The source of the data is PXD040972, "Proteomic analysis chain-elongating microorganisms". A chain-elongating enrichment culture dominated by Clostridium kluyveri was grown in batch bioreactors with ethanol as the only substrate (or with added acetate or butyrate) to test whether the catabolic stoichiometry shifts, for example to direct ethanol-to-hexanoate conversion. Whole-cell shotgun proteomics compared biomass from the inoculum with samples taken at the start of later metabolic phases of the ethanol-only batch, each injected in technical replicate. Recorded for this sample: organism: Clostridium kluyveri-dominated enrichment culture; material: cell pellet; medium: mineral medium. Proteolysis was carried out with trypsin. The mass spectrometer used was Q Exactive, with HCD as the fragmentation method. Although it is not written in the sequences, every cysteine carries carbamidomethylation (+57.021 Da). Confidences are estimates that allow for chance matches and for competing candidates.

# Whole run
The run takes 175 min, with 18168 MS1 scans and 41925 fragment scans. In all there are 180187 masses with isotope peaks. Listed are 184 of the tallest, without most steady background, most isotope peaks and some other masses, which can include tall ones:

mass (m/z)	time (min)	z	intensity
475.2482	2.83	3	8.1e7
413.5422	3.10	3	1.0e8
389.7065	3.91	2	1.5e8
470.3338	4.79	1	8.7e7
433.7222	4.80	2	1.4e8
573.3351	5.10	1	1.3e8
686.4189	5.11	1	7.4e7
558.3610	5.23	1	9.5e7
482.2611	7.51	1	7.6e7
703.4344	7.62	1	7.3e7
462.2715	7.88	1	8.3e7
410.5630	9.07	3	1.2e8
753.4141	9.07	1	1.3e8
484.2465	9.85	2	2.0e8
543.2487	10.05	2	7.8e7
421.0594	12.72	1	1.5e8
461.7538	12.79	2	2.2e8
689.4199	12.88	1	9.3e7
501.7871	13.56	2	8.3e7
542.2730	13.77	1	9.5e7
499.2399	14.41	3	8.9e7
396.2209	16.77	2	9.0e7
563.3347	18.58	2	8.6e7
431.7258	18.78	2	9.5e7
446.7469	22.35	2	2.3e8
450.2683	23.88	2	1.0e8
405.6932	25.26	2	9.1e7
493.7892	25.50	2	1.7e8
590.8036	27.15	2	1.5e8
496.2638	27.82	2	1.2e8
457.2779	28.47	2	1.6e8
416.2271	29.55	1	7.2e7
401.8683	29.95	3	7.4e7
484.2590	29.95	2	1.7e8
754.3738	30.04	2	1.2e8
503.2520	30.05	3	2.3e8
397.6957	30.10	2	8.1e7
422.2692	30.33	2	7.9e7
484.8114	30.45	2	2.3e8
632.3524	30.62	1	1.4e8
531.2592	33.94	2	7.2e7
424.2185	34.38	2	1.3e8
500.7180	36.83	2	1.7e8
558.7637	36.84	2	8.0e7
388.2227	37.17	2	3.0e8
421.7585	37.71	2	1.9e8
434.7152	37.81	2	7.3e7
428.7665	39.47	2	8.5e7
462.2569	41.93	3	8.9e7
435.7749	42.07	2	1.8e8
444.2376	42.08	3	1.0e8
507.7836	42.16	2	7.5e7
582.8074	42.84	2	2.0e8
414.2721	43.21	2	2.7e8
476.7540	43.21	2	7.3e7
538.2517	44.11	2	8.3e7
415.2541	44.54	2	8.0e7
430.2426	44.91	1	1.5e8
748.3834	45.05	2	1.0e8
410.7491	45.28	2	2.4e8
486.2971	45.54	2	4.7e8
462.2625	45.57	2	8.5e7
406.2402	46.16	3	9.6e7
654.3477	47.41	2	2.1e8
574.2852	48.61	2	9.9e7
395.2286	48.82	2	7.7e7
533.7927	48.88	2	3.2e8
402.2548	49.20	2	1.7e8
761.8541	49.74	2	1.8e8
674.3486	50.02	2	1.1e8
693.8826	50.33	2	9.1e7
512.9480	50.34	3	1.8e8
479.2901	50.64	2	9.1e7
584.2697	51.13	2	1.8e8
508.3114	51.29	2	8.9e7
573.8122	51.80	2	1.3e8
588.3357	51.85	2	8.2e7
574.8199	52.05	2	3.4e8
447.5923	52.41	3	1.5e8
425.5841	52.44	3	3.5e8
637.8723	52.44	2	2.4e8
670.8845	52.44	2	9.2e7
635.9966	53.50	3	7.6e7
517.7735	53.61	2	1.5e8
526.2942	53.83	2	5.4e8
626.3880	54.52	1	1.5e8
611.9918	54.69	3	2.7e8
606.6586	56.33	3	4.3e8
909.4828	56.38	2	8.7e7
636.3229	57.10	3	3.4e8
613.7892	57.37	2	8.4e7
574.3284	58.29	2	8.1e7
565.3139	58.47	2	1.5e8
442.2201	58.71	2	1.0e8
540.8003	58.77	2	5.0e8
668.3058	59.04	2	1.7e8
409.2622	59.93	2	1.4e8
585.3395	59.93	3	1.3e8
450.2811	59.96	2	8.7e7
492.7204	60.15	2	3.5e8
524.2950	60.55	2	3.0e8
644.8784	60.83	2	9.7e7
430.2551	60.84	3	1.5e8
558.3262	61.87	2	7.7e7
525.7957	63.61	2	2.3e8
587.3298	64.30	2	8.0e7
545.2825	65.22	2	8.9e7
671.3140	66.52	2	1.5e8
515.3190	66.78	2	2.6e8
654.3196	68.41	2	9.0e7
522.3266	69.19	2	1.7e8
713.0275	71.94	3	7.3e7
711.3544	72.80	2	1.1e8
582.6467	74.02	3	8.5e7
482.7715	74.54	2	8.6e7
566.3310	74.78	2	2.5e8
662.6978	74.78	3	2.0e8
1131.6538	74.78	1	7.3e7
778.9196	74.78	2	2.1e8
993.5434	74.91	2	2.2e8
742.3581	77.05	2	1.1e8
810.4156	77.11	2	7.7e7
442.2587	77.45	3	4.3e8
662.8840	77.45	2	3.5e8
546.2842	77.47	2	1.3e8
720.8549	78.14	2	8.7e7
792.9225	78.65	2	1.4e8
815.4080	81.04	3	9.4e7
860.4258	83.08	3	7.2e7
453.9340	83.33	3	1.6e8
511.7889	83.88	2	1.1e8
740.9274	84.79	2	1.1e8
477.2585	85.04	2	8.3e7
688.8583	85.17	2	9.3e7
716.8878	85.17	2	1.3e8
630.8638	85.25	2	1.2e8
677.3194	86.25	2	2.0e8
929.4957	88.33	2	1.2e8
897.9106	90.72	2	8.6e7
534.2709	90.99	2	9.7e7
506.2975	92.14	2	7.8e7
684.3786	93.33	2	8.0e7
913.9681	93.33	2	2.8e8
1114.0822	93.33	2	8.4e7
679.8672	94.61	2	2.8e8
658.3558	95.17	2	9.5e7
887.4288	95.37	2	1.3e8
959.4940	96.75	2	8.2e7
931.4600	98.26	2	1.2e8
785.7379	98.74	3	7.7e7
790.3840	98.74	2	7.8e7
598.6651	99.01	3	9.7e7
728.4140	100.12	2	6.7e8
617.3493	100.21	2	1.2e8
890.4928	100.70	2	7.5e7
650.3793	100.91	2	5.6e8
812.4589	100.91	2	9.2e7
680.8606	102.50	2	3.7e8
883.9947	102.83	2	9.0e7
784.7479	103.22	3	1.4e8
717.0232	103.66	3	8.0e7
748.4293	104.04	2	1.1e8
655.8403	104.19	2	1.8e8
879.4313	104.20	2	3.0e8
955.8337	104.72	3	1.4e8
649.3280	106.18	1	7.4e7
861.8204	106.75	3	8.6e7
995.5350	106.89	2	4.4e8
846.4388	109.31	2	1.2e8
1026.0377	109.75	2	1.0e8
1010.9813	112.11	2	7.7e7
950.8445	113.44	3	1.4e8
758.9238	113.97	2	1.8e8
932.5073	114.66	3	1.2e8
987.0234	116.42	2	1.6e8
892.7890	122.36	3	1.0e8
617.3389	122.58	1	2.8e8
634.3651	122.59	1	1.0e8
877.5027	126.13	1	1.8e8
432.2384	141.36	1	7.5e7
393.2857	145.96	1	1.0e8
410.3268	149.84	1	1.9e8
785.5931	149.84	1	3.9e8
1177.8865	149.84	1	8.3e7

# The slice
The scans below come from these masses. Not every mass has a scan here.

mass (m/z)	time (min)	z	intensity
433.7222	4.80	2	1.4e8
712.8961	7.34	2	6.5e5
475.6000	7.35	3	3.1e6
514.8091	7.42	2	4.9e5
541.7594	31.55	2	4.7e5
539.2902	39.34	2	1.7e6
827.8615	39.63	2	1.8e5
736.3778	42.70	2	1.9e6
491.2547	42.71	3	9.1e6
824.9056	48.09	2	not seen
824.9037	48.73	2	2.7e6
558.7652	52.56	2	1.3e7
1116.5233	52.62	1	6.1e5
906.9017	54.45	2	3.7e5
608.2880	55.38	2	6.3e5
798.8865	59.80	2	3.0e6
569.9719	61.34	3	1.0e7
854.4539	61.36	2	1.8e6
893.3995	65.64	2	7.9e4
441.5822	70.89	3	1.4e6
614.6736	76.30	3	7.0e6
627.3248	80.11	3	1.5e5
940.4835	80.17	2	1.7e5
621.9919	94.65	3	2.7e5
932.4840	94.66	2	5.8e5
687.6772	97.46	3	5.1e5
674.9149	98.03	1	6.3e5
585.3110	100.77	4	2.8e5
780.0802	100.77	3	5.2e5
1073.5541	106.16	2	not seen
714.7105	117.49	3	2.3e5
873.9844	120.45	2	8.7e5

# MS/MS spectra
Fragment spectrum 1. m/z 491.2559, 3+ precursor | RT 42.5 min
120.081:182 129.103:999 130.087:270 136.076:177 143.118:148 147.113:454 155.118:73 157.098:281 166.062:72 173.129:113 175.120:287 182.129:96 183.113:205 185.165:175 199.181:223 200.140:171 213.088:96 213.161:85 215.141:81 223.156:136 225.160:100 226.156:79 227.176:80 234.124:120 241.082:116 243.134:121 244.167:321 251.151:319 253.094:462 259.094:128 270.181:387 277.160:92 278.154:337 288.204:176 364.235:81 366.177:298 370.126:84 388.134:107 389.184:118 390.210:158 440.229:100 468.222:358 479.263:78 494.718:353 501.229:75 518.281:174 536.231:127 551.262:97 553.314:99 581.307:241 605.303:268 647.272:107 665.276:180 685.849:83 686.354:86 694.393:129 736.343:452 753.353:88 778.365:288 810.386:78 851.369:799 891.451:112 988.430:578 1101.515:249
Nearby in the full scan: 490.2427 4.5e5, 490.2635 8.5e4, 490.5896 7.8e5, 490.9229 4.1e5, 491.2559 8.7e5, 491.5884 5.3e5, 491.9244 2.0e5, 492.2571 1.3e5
Likeliest peptide: SKDHLLLEEEMK - 99%
Ions assigned: 129.10 = y1-H2O; 130.09 = y1-NH3; 147.11 = y1; 278.15 = y2; 364.24 = int(HLL); 366.18 = int(DHL); 370.13 = int(EEE-H2O); 388.13 = int(EEE); 389.18 = y3-H2O; 440.23 = a4; 468.22 = b4; 479.26 = int(DHLL); 536.23 = y4; 553.31 = a5; 581.31 = b5; 647.27 = y5-H2O; 665.28 = y5; 694.39 = b6; 778.37 = y6; 891.45 = y7
Probable co-eluting peptide: VGVILHDMSQSQR, charge 3, m/z 490.59; its peaks: 157.10 = b2; 175.12 = y1; 390.21 = y3; 605.30 = y5; 736.34 = y6; 851.37 = y7; 988.43 = y8; 1101.52 = y9

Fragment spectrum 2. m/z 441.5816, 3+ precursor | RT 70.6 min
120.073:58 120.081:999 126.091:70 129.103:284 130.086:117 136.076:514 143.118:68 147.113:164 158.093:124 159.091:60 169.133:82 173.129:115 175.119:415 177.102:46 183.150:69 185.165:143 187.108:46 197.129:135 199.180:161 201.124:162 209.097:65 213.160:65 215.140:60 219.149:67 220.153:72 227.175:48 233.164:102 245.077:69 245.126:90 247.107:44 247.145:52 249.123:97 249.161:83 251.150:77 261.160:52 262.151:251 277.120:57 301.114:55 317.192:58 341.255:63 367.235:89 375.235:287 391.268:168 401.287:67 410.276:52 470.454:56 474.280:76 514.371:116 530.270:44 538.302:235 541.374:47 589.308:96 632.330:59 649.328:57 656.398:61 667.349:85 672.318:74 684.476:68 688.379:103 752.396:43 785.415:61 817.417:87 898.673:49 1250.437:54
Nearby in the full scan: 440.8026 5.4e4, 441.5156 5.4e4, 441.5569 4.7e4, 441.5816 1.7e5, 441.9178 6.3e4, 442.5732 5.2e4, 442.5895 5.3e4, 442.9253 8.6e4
Likeliest peptide: KLVSLDEYISR - 99%
Ions assigned: 136.08 = Imm-Y; 158.09 = y1-NH3; 175.12 = y1; 245.13 = y2-NH3; 262.15 = y2; 341.26 = b3; 375.24 = y3; 410.28 = b4-H2O; 538.30 = y4; 541.37 = b5; 589.31 = y10-NH3(2+); 649.33 = y5-H2O; 656.40 = b6; 667.35 = y5

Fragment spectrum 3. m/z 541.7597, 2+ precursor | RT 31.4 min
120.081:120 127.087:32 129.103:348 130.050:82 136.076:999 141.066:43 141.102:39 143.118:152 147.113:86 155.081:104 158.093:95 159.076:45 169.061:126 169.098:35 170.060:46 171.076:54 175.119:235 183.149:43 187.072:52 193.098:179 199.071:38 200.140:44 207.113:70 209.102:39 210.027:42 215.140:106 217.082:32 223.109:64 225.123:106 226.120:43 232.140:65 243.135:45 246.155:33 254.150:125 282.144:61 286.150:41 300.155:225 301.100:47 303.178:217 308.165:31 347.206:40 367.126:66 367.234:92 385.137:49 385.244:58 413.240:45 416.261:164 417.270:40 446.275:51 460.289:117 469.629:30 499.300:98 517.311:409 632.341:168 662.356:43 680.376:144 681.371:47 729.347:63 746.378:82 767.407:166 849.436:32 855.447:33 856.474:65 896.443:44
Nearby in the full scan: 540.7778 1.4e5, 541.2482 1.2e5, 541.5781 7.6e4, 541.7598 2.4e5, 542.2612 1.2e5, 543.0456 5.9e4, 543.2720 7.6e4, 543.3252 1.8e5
Likeliest peptide: EGESYTLAGR - 99%
Ions assigned: 136.08 = Imm-Y; 158.09 = y1-NH3; 159.08 = a2; 169.06 = b2-H2O; 175.12 = y1; 187.07 = b2; 199.07 = int(ES-H2O); 215.14 = int(TL); 217.08 = int(ES); 232.14 = y2; 286.15 = y3-NH3; 303.18 = y3; 385.14 = b4-H2O; 416.26 = y4; 499.30 = y5-H2O; 517.31 = y5; 680.38 = y6; 767.41 = y7; 896.44 = y8

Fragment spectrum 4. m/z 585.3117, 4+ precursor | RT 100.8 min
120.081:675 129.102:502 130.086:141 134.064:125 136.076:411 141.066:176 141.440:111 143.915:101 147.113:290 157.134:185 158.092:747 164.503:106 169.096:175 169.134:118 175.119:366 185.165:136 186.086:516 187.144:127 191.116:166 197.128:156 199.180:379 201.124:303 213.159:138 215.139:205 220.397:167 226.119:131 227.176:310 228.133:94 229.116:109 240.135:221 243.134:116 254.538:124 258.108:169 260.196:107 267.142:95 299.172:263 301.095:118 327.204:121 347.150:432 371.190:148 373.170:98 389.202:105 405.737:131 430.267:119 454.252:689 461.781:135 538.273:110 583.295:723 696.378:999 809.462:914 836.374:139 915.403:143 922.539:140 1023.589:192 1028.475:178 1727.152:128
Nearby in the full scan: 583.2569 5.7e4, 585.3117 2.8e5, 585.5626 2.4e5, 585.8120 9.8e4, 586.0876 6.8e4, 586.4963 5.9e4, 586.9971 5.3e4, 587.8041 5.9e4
Likeliest peptide: NAIEEDKDILSSTIILEHAAR - 99%
Ions assigned: 158.09 = a2; 175.12 = y1; 186.09 = b2; 187.14 = int(TI-CO); 197.13 = int(TI-H2O); 199.18 = int(IL-CO); 201.12 = int(LS); 215.14 = int(TI); 227.18 = int(IL); 229.12 = int(DI); 243.13 = int(IE); 299.17 = b3; 373.17 = int(EDK); 389.20 = int(LSST); 454.25 = y4; 461.78 = y8(2+); 583.30 = y5; 696.38 = y6; 809.46 = y7; 915.40 = b8; 922.54 = y8; 1023.59 = y9; 1028.48 = b9

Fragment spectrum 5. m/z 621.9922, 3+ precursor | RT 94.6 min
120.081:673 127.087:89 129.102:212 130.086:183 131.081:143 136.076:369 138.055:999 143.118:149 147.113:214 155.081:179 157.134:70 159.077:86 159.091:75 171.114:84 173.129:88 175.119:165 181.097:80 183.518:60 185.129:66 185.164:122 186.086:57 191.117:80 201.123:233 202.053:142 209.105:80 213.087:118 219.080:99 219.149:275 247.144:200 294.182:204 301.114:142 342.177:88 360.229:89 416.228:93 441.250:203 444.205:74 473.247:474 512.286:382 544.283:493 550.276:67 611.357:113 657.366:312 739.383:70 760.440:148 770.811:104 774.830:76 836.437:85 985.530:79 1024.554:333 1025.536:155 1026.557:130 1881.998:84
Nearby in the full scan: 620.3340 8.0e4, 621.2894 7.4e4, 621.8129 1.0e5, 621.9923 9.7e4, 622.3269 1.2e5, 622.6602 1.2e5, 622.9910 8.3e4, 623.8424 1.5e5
Likeliest peptide: VFIMTASEGTGIIAGGPSR - 90%
Ions assigned: 120.08 = Imm-F; 175.12 = y1; 186.09 = int(AGG); 219.15 = a2; 247.14 = b2; 342.18 = y3-NH3; 360.23 = b3; 416.23 = y4; 473.25 = y5; 544.28 = y6; 657.37 = y7

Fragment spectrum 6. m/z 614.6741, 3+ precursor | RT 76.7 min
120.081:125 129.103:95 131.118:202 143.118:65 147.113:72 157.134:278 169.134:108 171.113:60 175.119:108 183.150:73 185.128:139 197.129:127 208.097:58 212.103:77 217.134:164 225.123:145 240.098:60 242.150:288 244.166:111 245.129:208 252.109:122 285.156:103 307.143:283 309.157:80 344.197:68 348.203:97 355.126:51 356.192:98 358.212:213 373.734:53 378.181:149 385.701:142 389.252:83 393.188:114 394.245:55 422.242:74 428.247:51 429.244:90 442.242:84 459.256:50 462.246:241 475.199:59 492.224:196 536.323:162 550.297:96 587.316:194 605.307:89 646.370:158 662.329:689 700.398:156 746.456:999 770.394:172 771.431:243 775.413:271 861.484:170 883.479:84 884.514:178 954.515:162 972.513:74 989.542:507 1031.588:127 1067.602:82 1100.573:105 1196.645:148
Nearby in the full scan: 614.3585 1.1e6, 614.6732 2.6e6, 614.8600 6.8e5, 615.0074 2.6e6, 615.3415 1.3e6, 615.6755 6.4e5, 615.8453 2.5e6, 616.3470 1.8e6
Likeliest peptide: LAPLHNPPNIIGINACK - 99%
Ions assigned: 129.10 = y1-H2O; 147.11 = y1; 157.13 = a2; 185.13 = b2; 285.16 = int(GIN); 307.14 = y2; 309.16 = int(NPP); 348.20 = int(PLH); 356.19 = int(GINA); 378.18 = y3; 422.24 = int(PPNI); 462.25 = int(PLHN); 475.20 = y4-NH3; 492.22 = y4; 550.30 = y10(2+); 605.31 = y5; 646.37 = b6; 662.33 = y6; 775.41 = y7; 954.52 = b9; 1067.60 = b10; 1196.65 = y11

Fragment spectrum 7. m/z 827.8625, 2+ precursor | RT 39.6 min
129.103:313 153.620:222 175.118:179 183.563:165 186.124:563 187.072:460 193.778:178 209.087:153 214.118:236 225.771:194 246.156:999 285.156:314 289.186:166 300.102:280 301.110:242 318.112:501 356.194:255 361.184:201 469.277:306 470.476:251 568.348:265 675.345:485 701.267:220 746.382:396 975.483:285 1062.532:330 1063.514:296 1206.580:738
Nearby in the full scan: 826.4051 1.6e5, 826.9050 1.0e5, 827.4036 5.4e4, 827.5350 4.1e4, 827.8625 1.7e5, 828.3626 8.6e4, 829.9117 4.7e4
Likeliest peptide: EGMMGSSTQATNVDAR - 99%
Ions assigned: 175.12 = y1; 186.12 = int(NV-CO); 187.07 = b2; 214.12 = int(NV); 246.16 = y2; 300.10 = b3-H2O; 318.11 = b3; 361.18 = y3; 675.35 = y6; 746.38 = y7; 975.48 = y9; 1062.53 = y10; 1206.58 = y12

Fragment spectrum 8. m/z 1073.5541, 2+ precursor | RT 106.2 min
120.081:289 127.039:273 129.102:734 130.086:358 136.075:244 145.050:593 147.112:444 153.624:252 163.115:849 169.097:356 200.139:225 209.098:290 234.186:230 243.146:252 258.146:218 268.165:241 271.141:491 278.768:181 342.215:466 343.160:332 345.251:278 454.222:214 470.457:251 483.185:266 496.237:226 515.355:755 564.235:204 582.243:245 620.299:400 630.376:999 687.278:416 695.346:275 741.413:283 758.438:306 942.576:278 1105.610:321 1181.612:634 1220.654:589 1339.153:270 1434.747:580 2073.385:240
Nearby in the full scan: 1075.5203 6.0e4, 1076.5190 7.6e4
Likeliest peptide: GGVGVDNIDVDYALQN[Deamidated]GIVVK - 99%
Ions assigned: 129.10 = y1-H2O; 130.09 = y1-NH3; 136.08 = Imm-Y; 147.11 = y1; 243.15 = a4; 271.14 = b4; 343.16 = int(DNI); 345.25 = y3; 515.36 = y5; 582.24 = b7-NH3; 630.38 = y6; 695.35 = b8-NH3; 741.41 = y7-NH3; 758.44 = y7; 942.58 = y9; 1105.61 = y10; 1220.65 = y11; 1434.75 = y13

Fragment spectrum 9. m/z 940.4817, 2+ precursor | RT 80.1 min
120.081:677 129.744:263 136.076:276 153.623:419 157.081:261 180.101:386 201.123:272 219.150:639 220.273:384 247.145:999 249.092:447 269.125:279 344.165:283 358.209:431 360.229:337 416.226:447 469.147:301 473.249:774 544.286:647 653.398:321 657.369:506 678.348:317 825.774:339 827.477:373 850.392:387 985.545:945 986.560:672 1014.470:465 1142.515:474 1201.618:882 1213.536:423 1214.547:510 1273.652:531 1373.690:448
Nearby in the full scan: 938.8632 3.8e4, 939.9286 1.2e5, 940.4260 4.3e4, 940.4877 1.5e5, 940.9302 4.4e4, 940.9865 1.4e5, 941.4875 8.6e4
Relative to scan 5, the neutral mass is about 15.99 Da heavier. Recurring here: that scan's b2, b3, y4, y5, y6 and y7.
Likeliest peptide: VFIM[Oxidation]TASEGTGIIAGGPSR - 99%
Ions assigned: 120.08 = Imm-F; 219.15 = a2; 247.15 = b2; 249.09 = int(M[Oxidation]T); 360.23 = b3; 416.23 = y4; 473.25 = y5; 544.29 = y6; 657.37 = y7; 678.35 = y15-H2O(2+); 827.48 = y9; 985.55 = y11; 1201.62 = y13

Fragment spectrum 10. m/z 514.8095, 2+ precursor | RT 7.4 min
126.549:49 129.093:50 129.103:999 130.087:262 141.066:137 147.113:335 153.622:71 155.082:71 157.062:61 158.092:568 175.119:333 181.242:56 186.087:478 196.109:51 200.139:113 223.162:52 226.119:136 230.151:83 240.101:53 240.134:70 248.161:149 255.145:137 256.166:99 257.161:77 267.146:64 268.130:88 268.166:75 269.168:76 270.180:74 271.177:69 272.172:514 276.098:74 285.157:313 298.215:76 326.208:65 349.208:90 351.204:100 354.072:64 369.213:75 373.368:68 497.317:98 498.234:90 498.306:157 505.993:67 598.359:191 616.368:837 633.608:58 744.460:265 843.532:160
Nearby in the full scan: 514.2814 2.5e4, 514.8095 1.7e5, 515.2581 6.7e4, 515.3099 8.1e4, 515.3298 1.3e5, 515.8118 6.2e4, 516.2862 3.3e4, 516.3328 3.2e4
Likeliest peptide: NAVKPGITTK - 99%
Ions assigned: 129.10 = y1-H2O; 130.09 = y1-NH3; 147.11 = y1; 155.08 = int(PG); 158.09 = a2; 186.09 = b2; 230.15 = y2-H2O; 248.16 = y2; 257.16 = a3; 267.15 = b3-H2O; 268.13 = b3-NH3; 268.17 = int(PGI); 285.16 = b3; 349.21 = y3; 369.21 = int(PGIT); 598.36 = y6-H2O; 616.37 = y6; 744.46 = y7; 843.53 = y8

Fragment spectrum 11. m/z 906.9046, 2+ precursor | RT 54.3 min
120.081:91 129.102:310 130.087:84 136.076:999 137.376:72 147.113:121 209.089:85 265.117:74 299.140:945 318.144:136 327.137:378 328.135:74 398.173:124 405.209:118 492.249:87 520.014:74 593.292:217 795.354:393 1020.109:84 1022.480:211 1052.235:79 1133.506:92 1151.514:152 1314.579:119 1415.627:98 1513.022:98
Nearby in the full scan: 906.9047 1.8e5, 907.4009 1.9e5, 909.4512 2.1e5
Likeliest peptide: YYATYENISDTSSGNK - 90%
Ions assigned: 129.10 = y1-H2O; 130.09 = y1-NH3; 136.08 = Imm-Y; 147.11 = y1; 265.12 = int(TY); 299.14 = a2; 327.14 = b2; 398.17 = b3; 405.21 = y4; 492.25 = y5; 593.29 = y6; 795.35 = y8; 1022.48 = y10; 1133.51 = y11-H2O; 1151.51 = y11; 1314.58 = y12; 1415.63 = y13

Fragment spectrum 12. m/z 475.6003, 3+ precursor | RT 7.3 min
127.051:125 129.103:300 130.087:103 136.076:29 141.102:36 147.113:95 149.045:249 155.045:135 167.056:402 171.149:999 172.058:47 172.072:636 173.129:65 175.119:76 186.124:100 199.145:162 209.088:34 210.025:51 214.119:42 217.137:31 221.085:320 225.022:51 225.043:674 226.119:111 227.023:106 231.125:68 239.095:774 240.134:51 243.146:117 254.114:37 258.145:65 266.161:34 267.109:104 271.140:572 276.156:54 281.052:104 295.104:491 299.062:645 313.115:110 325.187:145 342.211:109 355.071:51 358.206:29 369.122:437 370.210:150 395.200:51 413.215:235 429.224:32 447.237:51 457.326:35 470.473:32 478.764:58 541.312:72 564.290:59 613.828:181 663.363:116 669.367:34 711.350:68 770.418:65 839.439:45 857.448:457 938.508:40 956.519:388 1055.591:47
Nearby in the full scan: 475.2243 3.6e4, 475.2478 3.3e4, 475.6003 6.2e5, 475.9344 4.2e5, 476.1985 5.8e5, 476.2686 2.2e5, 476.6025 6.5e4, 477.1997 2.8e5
Likeliest peptide: VVGNVVSTQKHEK - 99%
Ions assigned: 129.10 = y1-H2O; 130.09 = y1-NH3; 147.11 = y1; 171.15 = a2; 199.15 = b2; 258.15 = y2-H2O; 271.14 = int(VGN); 276.16 = y2; 370.21 = b4; 395.20 = y3-H2O; 413.22 = y3; 429.22 = y7(2+); 478.76 = y8(2+); 541.31 = y4; 613.83 = y11(2+); 663.36 = y12(2+); 669.37 = y5; 770.42 = y6; 839.44 = y7-H2O; 857.45 = y7; 938.51 = y8-H2O; 956.52 = y8; 1055.59 = y9

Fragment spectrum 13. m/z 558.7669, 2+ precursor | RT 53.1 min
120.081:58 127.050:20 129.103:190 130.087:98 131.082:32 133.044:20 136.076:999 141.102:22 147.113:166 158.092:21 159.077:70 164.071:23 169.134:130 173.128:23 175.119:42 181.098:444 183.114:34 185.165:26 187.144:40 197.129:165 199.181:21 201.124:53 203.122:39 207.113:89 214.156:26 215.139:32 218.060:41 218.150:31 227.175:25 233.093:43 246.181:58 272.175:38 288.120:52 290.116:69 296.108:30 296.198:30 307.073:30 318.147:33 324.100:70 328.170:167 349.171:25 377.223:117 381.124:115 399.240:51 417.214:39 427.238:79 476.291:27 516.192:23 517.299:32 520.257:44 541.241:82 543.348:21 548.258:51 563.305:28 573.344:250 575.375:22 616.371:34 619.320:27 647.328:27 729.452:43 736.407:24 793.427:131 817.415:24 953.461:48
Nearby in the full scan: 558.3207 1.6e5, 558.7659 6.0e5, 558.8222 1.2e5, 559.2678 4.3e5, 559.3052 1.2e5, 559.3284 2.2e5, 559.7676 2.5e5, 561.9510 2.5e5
Likeliest peptide: YCGYPVMVK - 99%
Ions assigned: 129.10 = y1-H2O; 130.09 = y1-NH3; 133.04 = Imm-C(cam); 136.08 = Imm-Y; 147.11 = y1; 169.13 = int(PV-CO); 197.13 = int(PV); 218.06 = int(CG); 246.18 = y2; 296.11 = a2; 318.15 = int(GYP); 324.10 = b2; 328.17 = int(PVM); 377.22 = y3; 381.12 = b3; 417.21 = int(GYPV); 427.24 = int(PVMV); 476.29 = y4; 573.34 = y5; 736.41 = y6; 793.43 = y7; 953.46 = y8

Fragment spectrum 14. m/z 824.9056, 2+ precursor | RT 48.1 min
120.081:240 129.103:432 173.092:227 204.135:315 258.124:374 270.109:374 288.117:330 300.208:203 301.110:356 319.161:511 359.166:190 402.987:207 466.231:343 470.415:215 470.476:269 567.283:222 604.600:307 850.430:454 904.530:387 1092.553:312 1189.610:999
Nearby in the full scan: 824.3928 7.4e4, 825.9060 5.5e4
Likeliest peptide: ADTATPEISGTLGGSSGK - 90%
Ions assigned: 129.10 = y1-H2O; 204.14 = y2; 270.11 = b3-H2O; 288.12 = b3; 850.43 = y10; 1092.55 = y12; 1189.61 = y13

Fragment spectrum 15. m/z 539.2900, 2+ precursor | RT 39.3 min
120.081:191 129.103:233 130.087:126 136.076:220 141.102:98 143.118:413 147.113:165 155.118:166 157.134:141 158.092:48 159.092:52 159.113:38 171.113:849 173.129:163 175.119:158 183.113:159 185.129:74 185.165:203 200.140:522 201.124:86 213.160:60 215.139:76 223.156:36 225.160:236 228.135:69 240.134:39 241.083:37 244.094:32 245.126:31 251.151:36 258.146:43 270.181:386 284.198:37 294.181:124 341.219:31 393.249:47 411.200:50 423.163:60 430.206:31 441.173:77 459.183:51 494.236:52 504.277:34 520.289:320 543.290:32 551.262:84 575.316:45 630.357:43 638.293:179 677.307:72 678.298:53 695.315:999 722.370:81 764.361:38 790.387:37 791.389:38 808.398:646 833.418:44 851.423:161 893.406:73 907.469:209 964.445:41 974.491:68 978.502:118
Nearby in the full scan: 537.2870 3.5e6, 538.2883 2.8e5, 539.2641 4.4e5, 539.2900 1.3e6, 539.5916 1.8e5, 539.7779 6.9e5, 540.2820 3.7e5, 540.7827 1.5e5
Likeliest peptide: VAVLGSGTMSR - 99%
Ions assigned: 143.12 = a2; 158.09 = y1-NH3; 171.11 = b2; 175.12 = y1; 185.17 = int(VL-CO); 213.16 = int(VL); 240.13 = int(LGS-H2O); 245.13 = y2-NH3; 258.15 = int(LGS); 270.18 = b3; 284.20 = int(AVL); 341.22 = int(AVLG); 494.24 = y4; 551.26 = y5; 638.29 = y6; 677.31 = y7-H2O; 695.32 = y7; 790.39 = y8-H2O; 791.39 = y8-H2O M+1; 808.40 = y8; 907.47 = y9; 978.50 = y10

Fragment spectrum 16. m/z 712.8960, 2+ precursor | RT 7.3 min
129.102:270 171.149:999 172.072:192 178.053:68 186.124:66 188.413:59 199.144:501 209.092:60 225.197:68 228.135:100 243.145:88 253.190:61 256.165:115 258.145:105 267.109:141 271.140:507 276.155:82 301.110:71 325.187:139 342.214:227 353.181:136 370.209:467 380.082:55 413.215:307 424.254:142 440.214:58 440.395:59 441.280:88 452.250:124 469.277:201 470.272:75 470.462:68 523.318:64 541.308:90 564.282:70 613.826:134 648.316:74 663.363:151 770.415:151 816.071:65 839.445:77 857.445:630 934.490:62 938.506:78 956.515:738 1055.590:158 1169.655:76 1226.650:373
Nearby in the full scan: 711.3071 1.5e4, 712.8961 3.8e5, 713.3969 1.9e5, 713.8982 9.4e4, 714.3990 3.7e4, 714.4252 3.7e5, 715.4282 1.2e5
Same neutral mass as scan 12, at another charge and at about the same time. The peaks in common include that scan's y3, y4, y6, y7, y8, y9, y11(2+) and y12(2+).
Likeliest peptide: VVGNVVSTQKHEK - 99%
Ions assigned: 129.10 = y1-H2O; 171.15 = a2; 172.07 = int(GN); 199.14 = b2; 256.17 = b3; 258.15 = y2-H2O; 267.11 = int(HE); 271.14 = int(VGN); 276.16 = y2; 342.21 = a4; 353.18 = b4-NH3; 370.21 = b4; 413.22 = y3; 441.28 = a5; 452.25 = b5-NH3; 469.28 = b5; 541.31 = y4; 613.83 = y11(2+); 663.36 = y12(2+); 770.42 = y6; 839.45 = y7-H2O; 857.45 = y7; 938.51 = y8-H2O; 956.52 = y8; 1055.59 = y9; 1226.65 = y11

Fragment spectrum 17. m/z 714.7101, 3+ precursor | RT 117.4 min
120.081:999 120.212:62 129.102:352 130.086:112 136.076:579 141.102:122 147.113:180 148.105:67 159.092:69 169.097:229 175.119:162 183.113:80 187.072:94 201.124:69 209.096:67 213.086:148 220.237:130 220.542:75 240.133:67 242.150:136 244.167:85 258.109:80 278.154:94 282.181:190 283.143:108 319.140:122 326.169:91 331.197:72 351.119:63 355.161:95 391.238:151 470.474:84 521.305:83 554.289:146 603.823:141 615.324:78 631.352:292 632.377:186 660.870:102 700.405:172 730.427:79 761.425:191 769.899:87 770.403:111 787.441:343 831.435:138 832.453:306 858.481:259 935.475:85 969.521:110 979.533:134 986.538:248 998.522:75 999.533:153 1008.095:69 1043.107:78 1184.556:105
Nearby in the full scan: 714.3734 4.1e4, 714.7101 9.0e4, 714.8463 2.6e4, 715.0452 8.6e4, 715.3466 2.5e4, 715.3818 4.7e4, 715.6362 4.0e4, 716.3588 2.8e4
Likeliest peptide: KPDIVFMPAYFAEGAIIMK isolated at M+1 - 99%
Ions assigned: 120.08 = Imm-F; 129.10 = y1-H2O; 130.09 = y1-NH3; 136.08 = Imm-Y; 147.11 = y1; 242.15 = int(GAI); 258.11 = int(AEG); 278.15 = y2; 326.17 = int(PDI); 391.24 = y3; 632.38 = y6; 700.41 = b6; 761.43 = y7; 831.44 = b7; 832.45 = y8; 979.53 = y9; 999.53 = b9

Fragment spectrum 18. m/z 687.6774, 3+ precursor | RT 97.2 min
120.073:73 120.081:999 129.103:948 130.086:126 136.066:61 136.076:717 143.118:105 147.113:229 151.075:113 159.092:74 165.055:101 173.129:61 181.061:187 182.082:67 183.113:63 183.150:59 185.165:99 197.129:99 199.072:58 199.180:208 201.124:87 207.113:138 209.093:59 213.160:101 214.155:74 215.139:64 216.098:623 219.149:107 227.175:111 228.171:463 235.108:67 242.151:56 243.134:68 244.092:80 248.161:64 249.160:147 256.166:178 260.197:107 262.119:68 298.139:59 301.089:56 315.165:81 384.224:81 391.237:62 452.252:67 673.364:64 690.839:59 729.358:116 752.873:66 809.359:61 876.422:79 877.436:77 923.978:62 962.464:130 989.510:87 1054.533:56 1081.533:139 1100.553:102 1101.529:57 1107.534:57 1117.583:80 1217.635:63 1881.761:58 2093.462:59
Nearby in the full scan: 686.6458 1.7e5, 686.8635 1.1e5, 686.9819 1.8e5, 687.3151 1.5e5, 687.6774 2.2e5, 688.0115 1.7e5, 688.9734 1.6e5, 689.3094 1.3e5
Likeliest peptide: SQVLEGEDLKNDVQDMIK - 90%
Ions assigned: 129.10 = y1-H2O; 130.09 = y1-NH3; 147.11 = y1; 199.07 = b2-NH3; 216.10 = b2; 260.20 = y2; 298.14 = b3-NH3; 315.17 = b3; 391.24 = y3; 752.87 = y13(2+); 962.46 = y8

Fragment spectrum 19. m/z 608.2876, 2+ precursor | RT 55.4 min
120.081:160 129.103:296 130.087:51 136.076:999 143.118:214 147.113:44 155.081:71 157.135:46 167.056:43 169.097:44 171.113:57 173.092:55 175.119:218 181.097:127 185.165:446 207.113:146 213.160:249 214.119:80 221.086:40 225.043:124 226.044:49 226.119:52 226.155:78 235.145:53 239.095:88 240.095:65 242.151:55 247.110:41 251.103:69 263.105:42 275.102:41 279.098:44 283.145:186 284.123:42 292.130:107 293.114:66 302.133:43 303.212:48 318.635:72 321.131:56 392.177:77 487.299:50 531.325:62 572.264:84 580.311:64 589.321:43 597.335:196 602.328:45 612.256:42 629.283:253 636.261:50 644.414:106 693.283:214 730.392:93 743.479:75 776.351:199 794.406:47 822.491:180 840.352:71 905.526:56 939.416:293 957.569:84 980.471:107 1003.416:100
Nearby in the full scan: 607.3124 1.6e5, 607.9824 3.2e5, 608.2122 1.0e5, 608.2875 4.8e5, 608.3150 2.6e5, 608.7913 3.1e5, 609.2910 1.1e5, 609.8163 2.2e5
Likeliest peptide: IVYFGPM[Oxidation]GCR - 99%
Ions assigned: 120.08 = Imm-F; 136.08 = Imm-Y; 175.12 = y1; 185.17 = a2; 213.16 = b2; 318.64 = y5(2+); 392.18 = y3; 572.26 = y5-CH4SO; 580.31 = b5; 629.28 = y6-CH4SO; 636.26 = y5; 693.28 = y6; 776.35 = y7-CH4SO; 840.35 = y7; 939.42 = y8-CH4SO; 1003.42 = y8

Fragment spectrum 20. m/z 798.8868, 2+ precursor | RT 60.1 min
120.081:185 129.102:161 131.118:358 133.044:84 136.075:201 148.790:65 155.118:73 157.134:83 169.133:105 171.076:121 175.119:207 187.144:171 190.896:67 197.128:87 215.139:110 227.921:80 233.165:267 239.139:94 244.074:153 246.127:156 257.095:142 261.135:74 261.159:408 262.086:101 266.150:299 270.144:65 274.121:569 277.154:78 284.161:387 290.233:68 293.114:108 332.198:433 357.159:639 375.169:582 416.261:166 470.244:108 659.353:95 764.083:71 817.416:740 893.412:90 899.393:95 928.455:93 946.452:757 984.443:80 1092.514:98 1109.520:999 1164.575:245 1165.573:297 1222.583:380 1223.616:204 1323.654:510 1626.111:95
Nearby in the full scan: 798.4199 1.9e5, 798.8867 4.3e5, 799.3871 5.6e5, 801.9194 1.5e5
Likeliest peptide: ICTIYEGTNEIQR - 99%
Ions assigned: 133.04 = Imm-C(cam); 136.08 = Imm-Y; 175.12 = y1; 187.14 = int(TI-CO); 197.13 = int(TI-H2O); 215.14 = int(TI); 244.07 = int(CT-H2O); 246.13 = a2; 262.09 = int(CT); 274.12 = b2; 277.15 = int(IY); 293.11 = int(YE); 357.16 = b3-H2O; 375.17 = b3; 416.26 = y3; 470.24 = b4-H2O; 659.35 = y5; 817.42 = y7; 928.46 = y8-H2O; 946.45 = y8; 1109.52 = y9; 1323.65 = y11

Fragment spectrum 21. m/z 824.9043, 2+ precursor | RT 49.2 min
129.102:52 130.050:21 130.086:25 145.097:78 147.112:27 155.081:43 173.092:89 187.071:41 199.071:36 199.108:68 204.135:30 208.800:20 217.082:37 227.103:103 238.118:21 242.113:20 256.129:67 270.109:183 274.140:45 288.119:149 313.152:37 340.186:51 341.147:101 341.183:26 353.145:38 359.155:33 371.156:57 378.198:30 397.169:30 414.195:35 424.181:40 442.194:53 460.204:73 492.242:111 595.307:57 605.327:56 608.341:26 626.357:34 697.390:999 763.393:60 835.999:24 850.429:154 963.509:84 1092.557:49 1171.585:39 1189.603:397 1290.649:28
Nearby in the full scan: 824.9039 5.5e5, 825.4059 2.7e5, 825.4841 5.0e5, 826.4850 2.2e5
Same precursor as scan 14. Shared peaks include scan 14's b3, y2, y10, y12 and y13.
Likeliest peptide: ADTATPEISGTLGGSSGK - 99%
Ions assigned: 129.10 = y1-H2O; 130.09 = y1-NH3; 145.10 = int(TA-CO); 147.11 = y1; 155.08 = int(TA-H2O); 173.09 = int(TA); 187.07 = b2; 199.07 = int(DT-H2O); 199.11 = int(TP); 204.14 = y2; 217.08 = int(DT); 227.10 = int(PE); 270.11 = b3-H2O; 274.14 = y3-NH3; 288.12 = b3; 340.19 = int(PEI); 341.15 = b4-H2O; 359.16 = b4; 378.20 = y4; 442.19 = b5-H2O; 460.20 = b5; 492.24 = y6; 595.31 = y13(2+); 605.33 = y7; 763.39 = y9; 850.43 = y10; 963.51 = y11; 1092.56 = y12; 1171.59 = y13-H2O; 1189.60 = y13; 1290.65 = y14

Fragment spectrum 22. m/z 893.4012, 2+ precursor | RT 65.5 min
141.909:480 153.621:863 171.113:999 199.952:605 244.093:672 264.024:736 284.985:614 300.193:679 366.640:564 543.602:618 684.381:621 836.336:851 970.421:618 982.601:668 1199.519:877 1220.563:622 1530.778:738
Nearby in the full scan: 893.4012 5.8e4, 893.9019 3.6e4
Likeliest peptide: ENMLVTQSETEDAYR - 60%
Ions assigned: 244.09 = b2; 970.42 = y8; 1199.52 = y10

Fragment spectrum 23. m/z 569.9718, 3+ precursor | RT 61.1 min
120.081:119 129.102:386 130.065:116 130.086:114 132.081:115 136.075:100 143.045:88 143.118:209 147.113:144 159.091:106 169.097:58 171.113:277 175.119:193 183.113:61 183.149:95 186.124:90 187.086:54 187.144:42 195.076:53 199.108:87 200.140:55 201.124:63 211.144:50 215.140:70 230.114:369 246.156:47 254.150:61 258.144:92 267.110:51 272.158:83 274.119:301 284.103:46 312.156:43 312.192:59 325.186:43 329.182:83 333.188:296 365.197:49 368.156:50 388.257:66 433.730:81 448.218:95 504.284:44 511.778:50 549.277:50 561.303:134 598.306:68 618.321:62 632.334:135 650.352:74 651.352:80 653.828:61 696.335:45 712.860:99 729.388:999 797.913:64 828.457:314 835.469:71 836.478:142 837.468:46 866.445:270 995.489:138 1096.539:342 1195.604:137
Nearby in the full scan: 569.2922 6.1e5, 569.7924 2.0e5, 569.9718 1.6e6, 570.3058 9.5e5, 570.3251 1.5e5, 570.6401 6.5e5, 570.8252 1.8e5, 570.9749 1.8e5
Likeliest peptide: IGITQVTEHPALDSAR - 99%
Ions assigned: 143.12 = a2; 169.10 = int(PA); 171.11 = b2; 175.12 = y1; 183.11 = int(VT-H2O); 187.14 = int(IT-CO); 201.12 = int(VT); 215.14 = int(IT); 230.11 = int(TQ); 246.16 = y2; 254.15 = int(GIT-H2O); 267.11 = int(EH); 272.16 = int(GIT); 329.18 = int(TQV); 333.19 = y3; 365.20 = y7(2+); 368.16 = int(TEH); 433.73 = y8(2+); 448.22 = y4; 561.30 = y5; 598.31 = y11(2+); 632.33 = y6; 653.83 = y12-NH3(2+); 712.86 = y13(2+); 729.39 = y7; 797.91 = y15(2+); 866.45 = y8; 995.49 = y9; 1096.54 = y10; 1195.60 = y11

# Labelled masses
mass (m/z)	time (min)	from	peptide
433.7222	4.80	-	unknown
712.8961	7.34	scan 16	VVGNVVSTQKHEK
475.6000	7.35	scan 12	VVGNVVSTQKHEK
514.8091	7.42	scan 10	NAVKPGITTK
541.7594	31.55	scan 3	EGESYTLAGR
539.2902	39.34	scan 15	VAVLGSGTMSR
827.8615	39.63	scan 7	EGMMGSSTQATNVDAR
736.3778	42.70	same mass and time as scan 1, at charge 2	SKDHLLLEEEMK
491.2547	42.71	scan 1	SKDHLLLEEEMK
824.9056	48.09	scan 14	ADTATPEISGTLGGSSGK
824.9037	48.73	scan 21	ADTATPEISGTLGGSSGK
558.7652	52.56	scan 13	YCGYPVMVK
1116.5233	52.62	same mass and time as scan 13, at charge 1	YCGYPVMVK
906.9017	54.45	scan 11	YYATYENISDTSSGNK
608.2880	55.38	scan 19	IVYFGPM[Oxidation]GCR
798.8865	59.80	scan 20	ICTIYEGTNEIQR
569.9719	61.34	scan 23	IGITQVTEHPALDSAR
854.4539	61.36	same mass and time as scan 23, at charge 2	IGITQVTEHPALDSAR
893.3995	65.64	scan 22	ENMLVTQSETEDAYR (uncertain)
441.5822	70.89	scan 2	KLVSLDEYISR
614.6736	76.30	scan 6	LAPLHNPPNIIGINACK
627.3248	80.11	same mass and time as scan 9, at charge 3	VFIM[Oxidation]TASEGTGIIAGGPSR
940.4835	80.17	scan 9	VFIM[Oxidation]TASEGTGIIAGGPSR
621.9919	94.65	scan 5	VFIMTASEGTGIIAGGPSR
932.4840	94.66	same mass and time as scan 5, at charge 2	VFIMTASEGTGIIAGGPSR
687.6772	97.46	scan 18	SQVLEGEDLKNDVQDMIK
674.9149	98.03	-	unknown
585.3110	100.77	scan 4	NAIEEDKDILSSTIILEHAAR
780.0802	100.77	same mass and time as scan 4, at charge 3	NAIEEDKDILSSTIILEHAAR
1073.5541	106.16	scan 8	GGVGVDNIDVDYALQN[Deamidated]GIVVK
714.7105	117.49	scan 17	KPDIVFMPAYFAEGAIIMK isolated at M+1
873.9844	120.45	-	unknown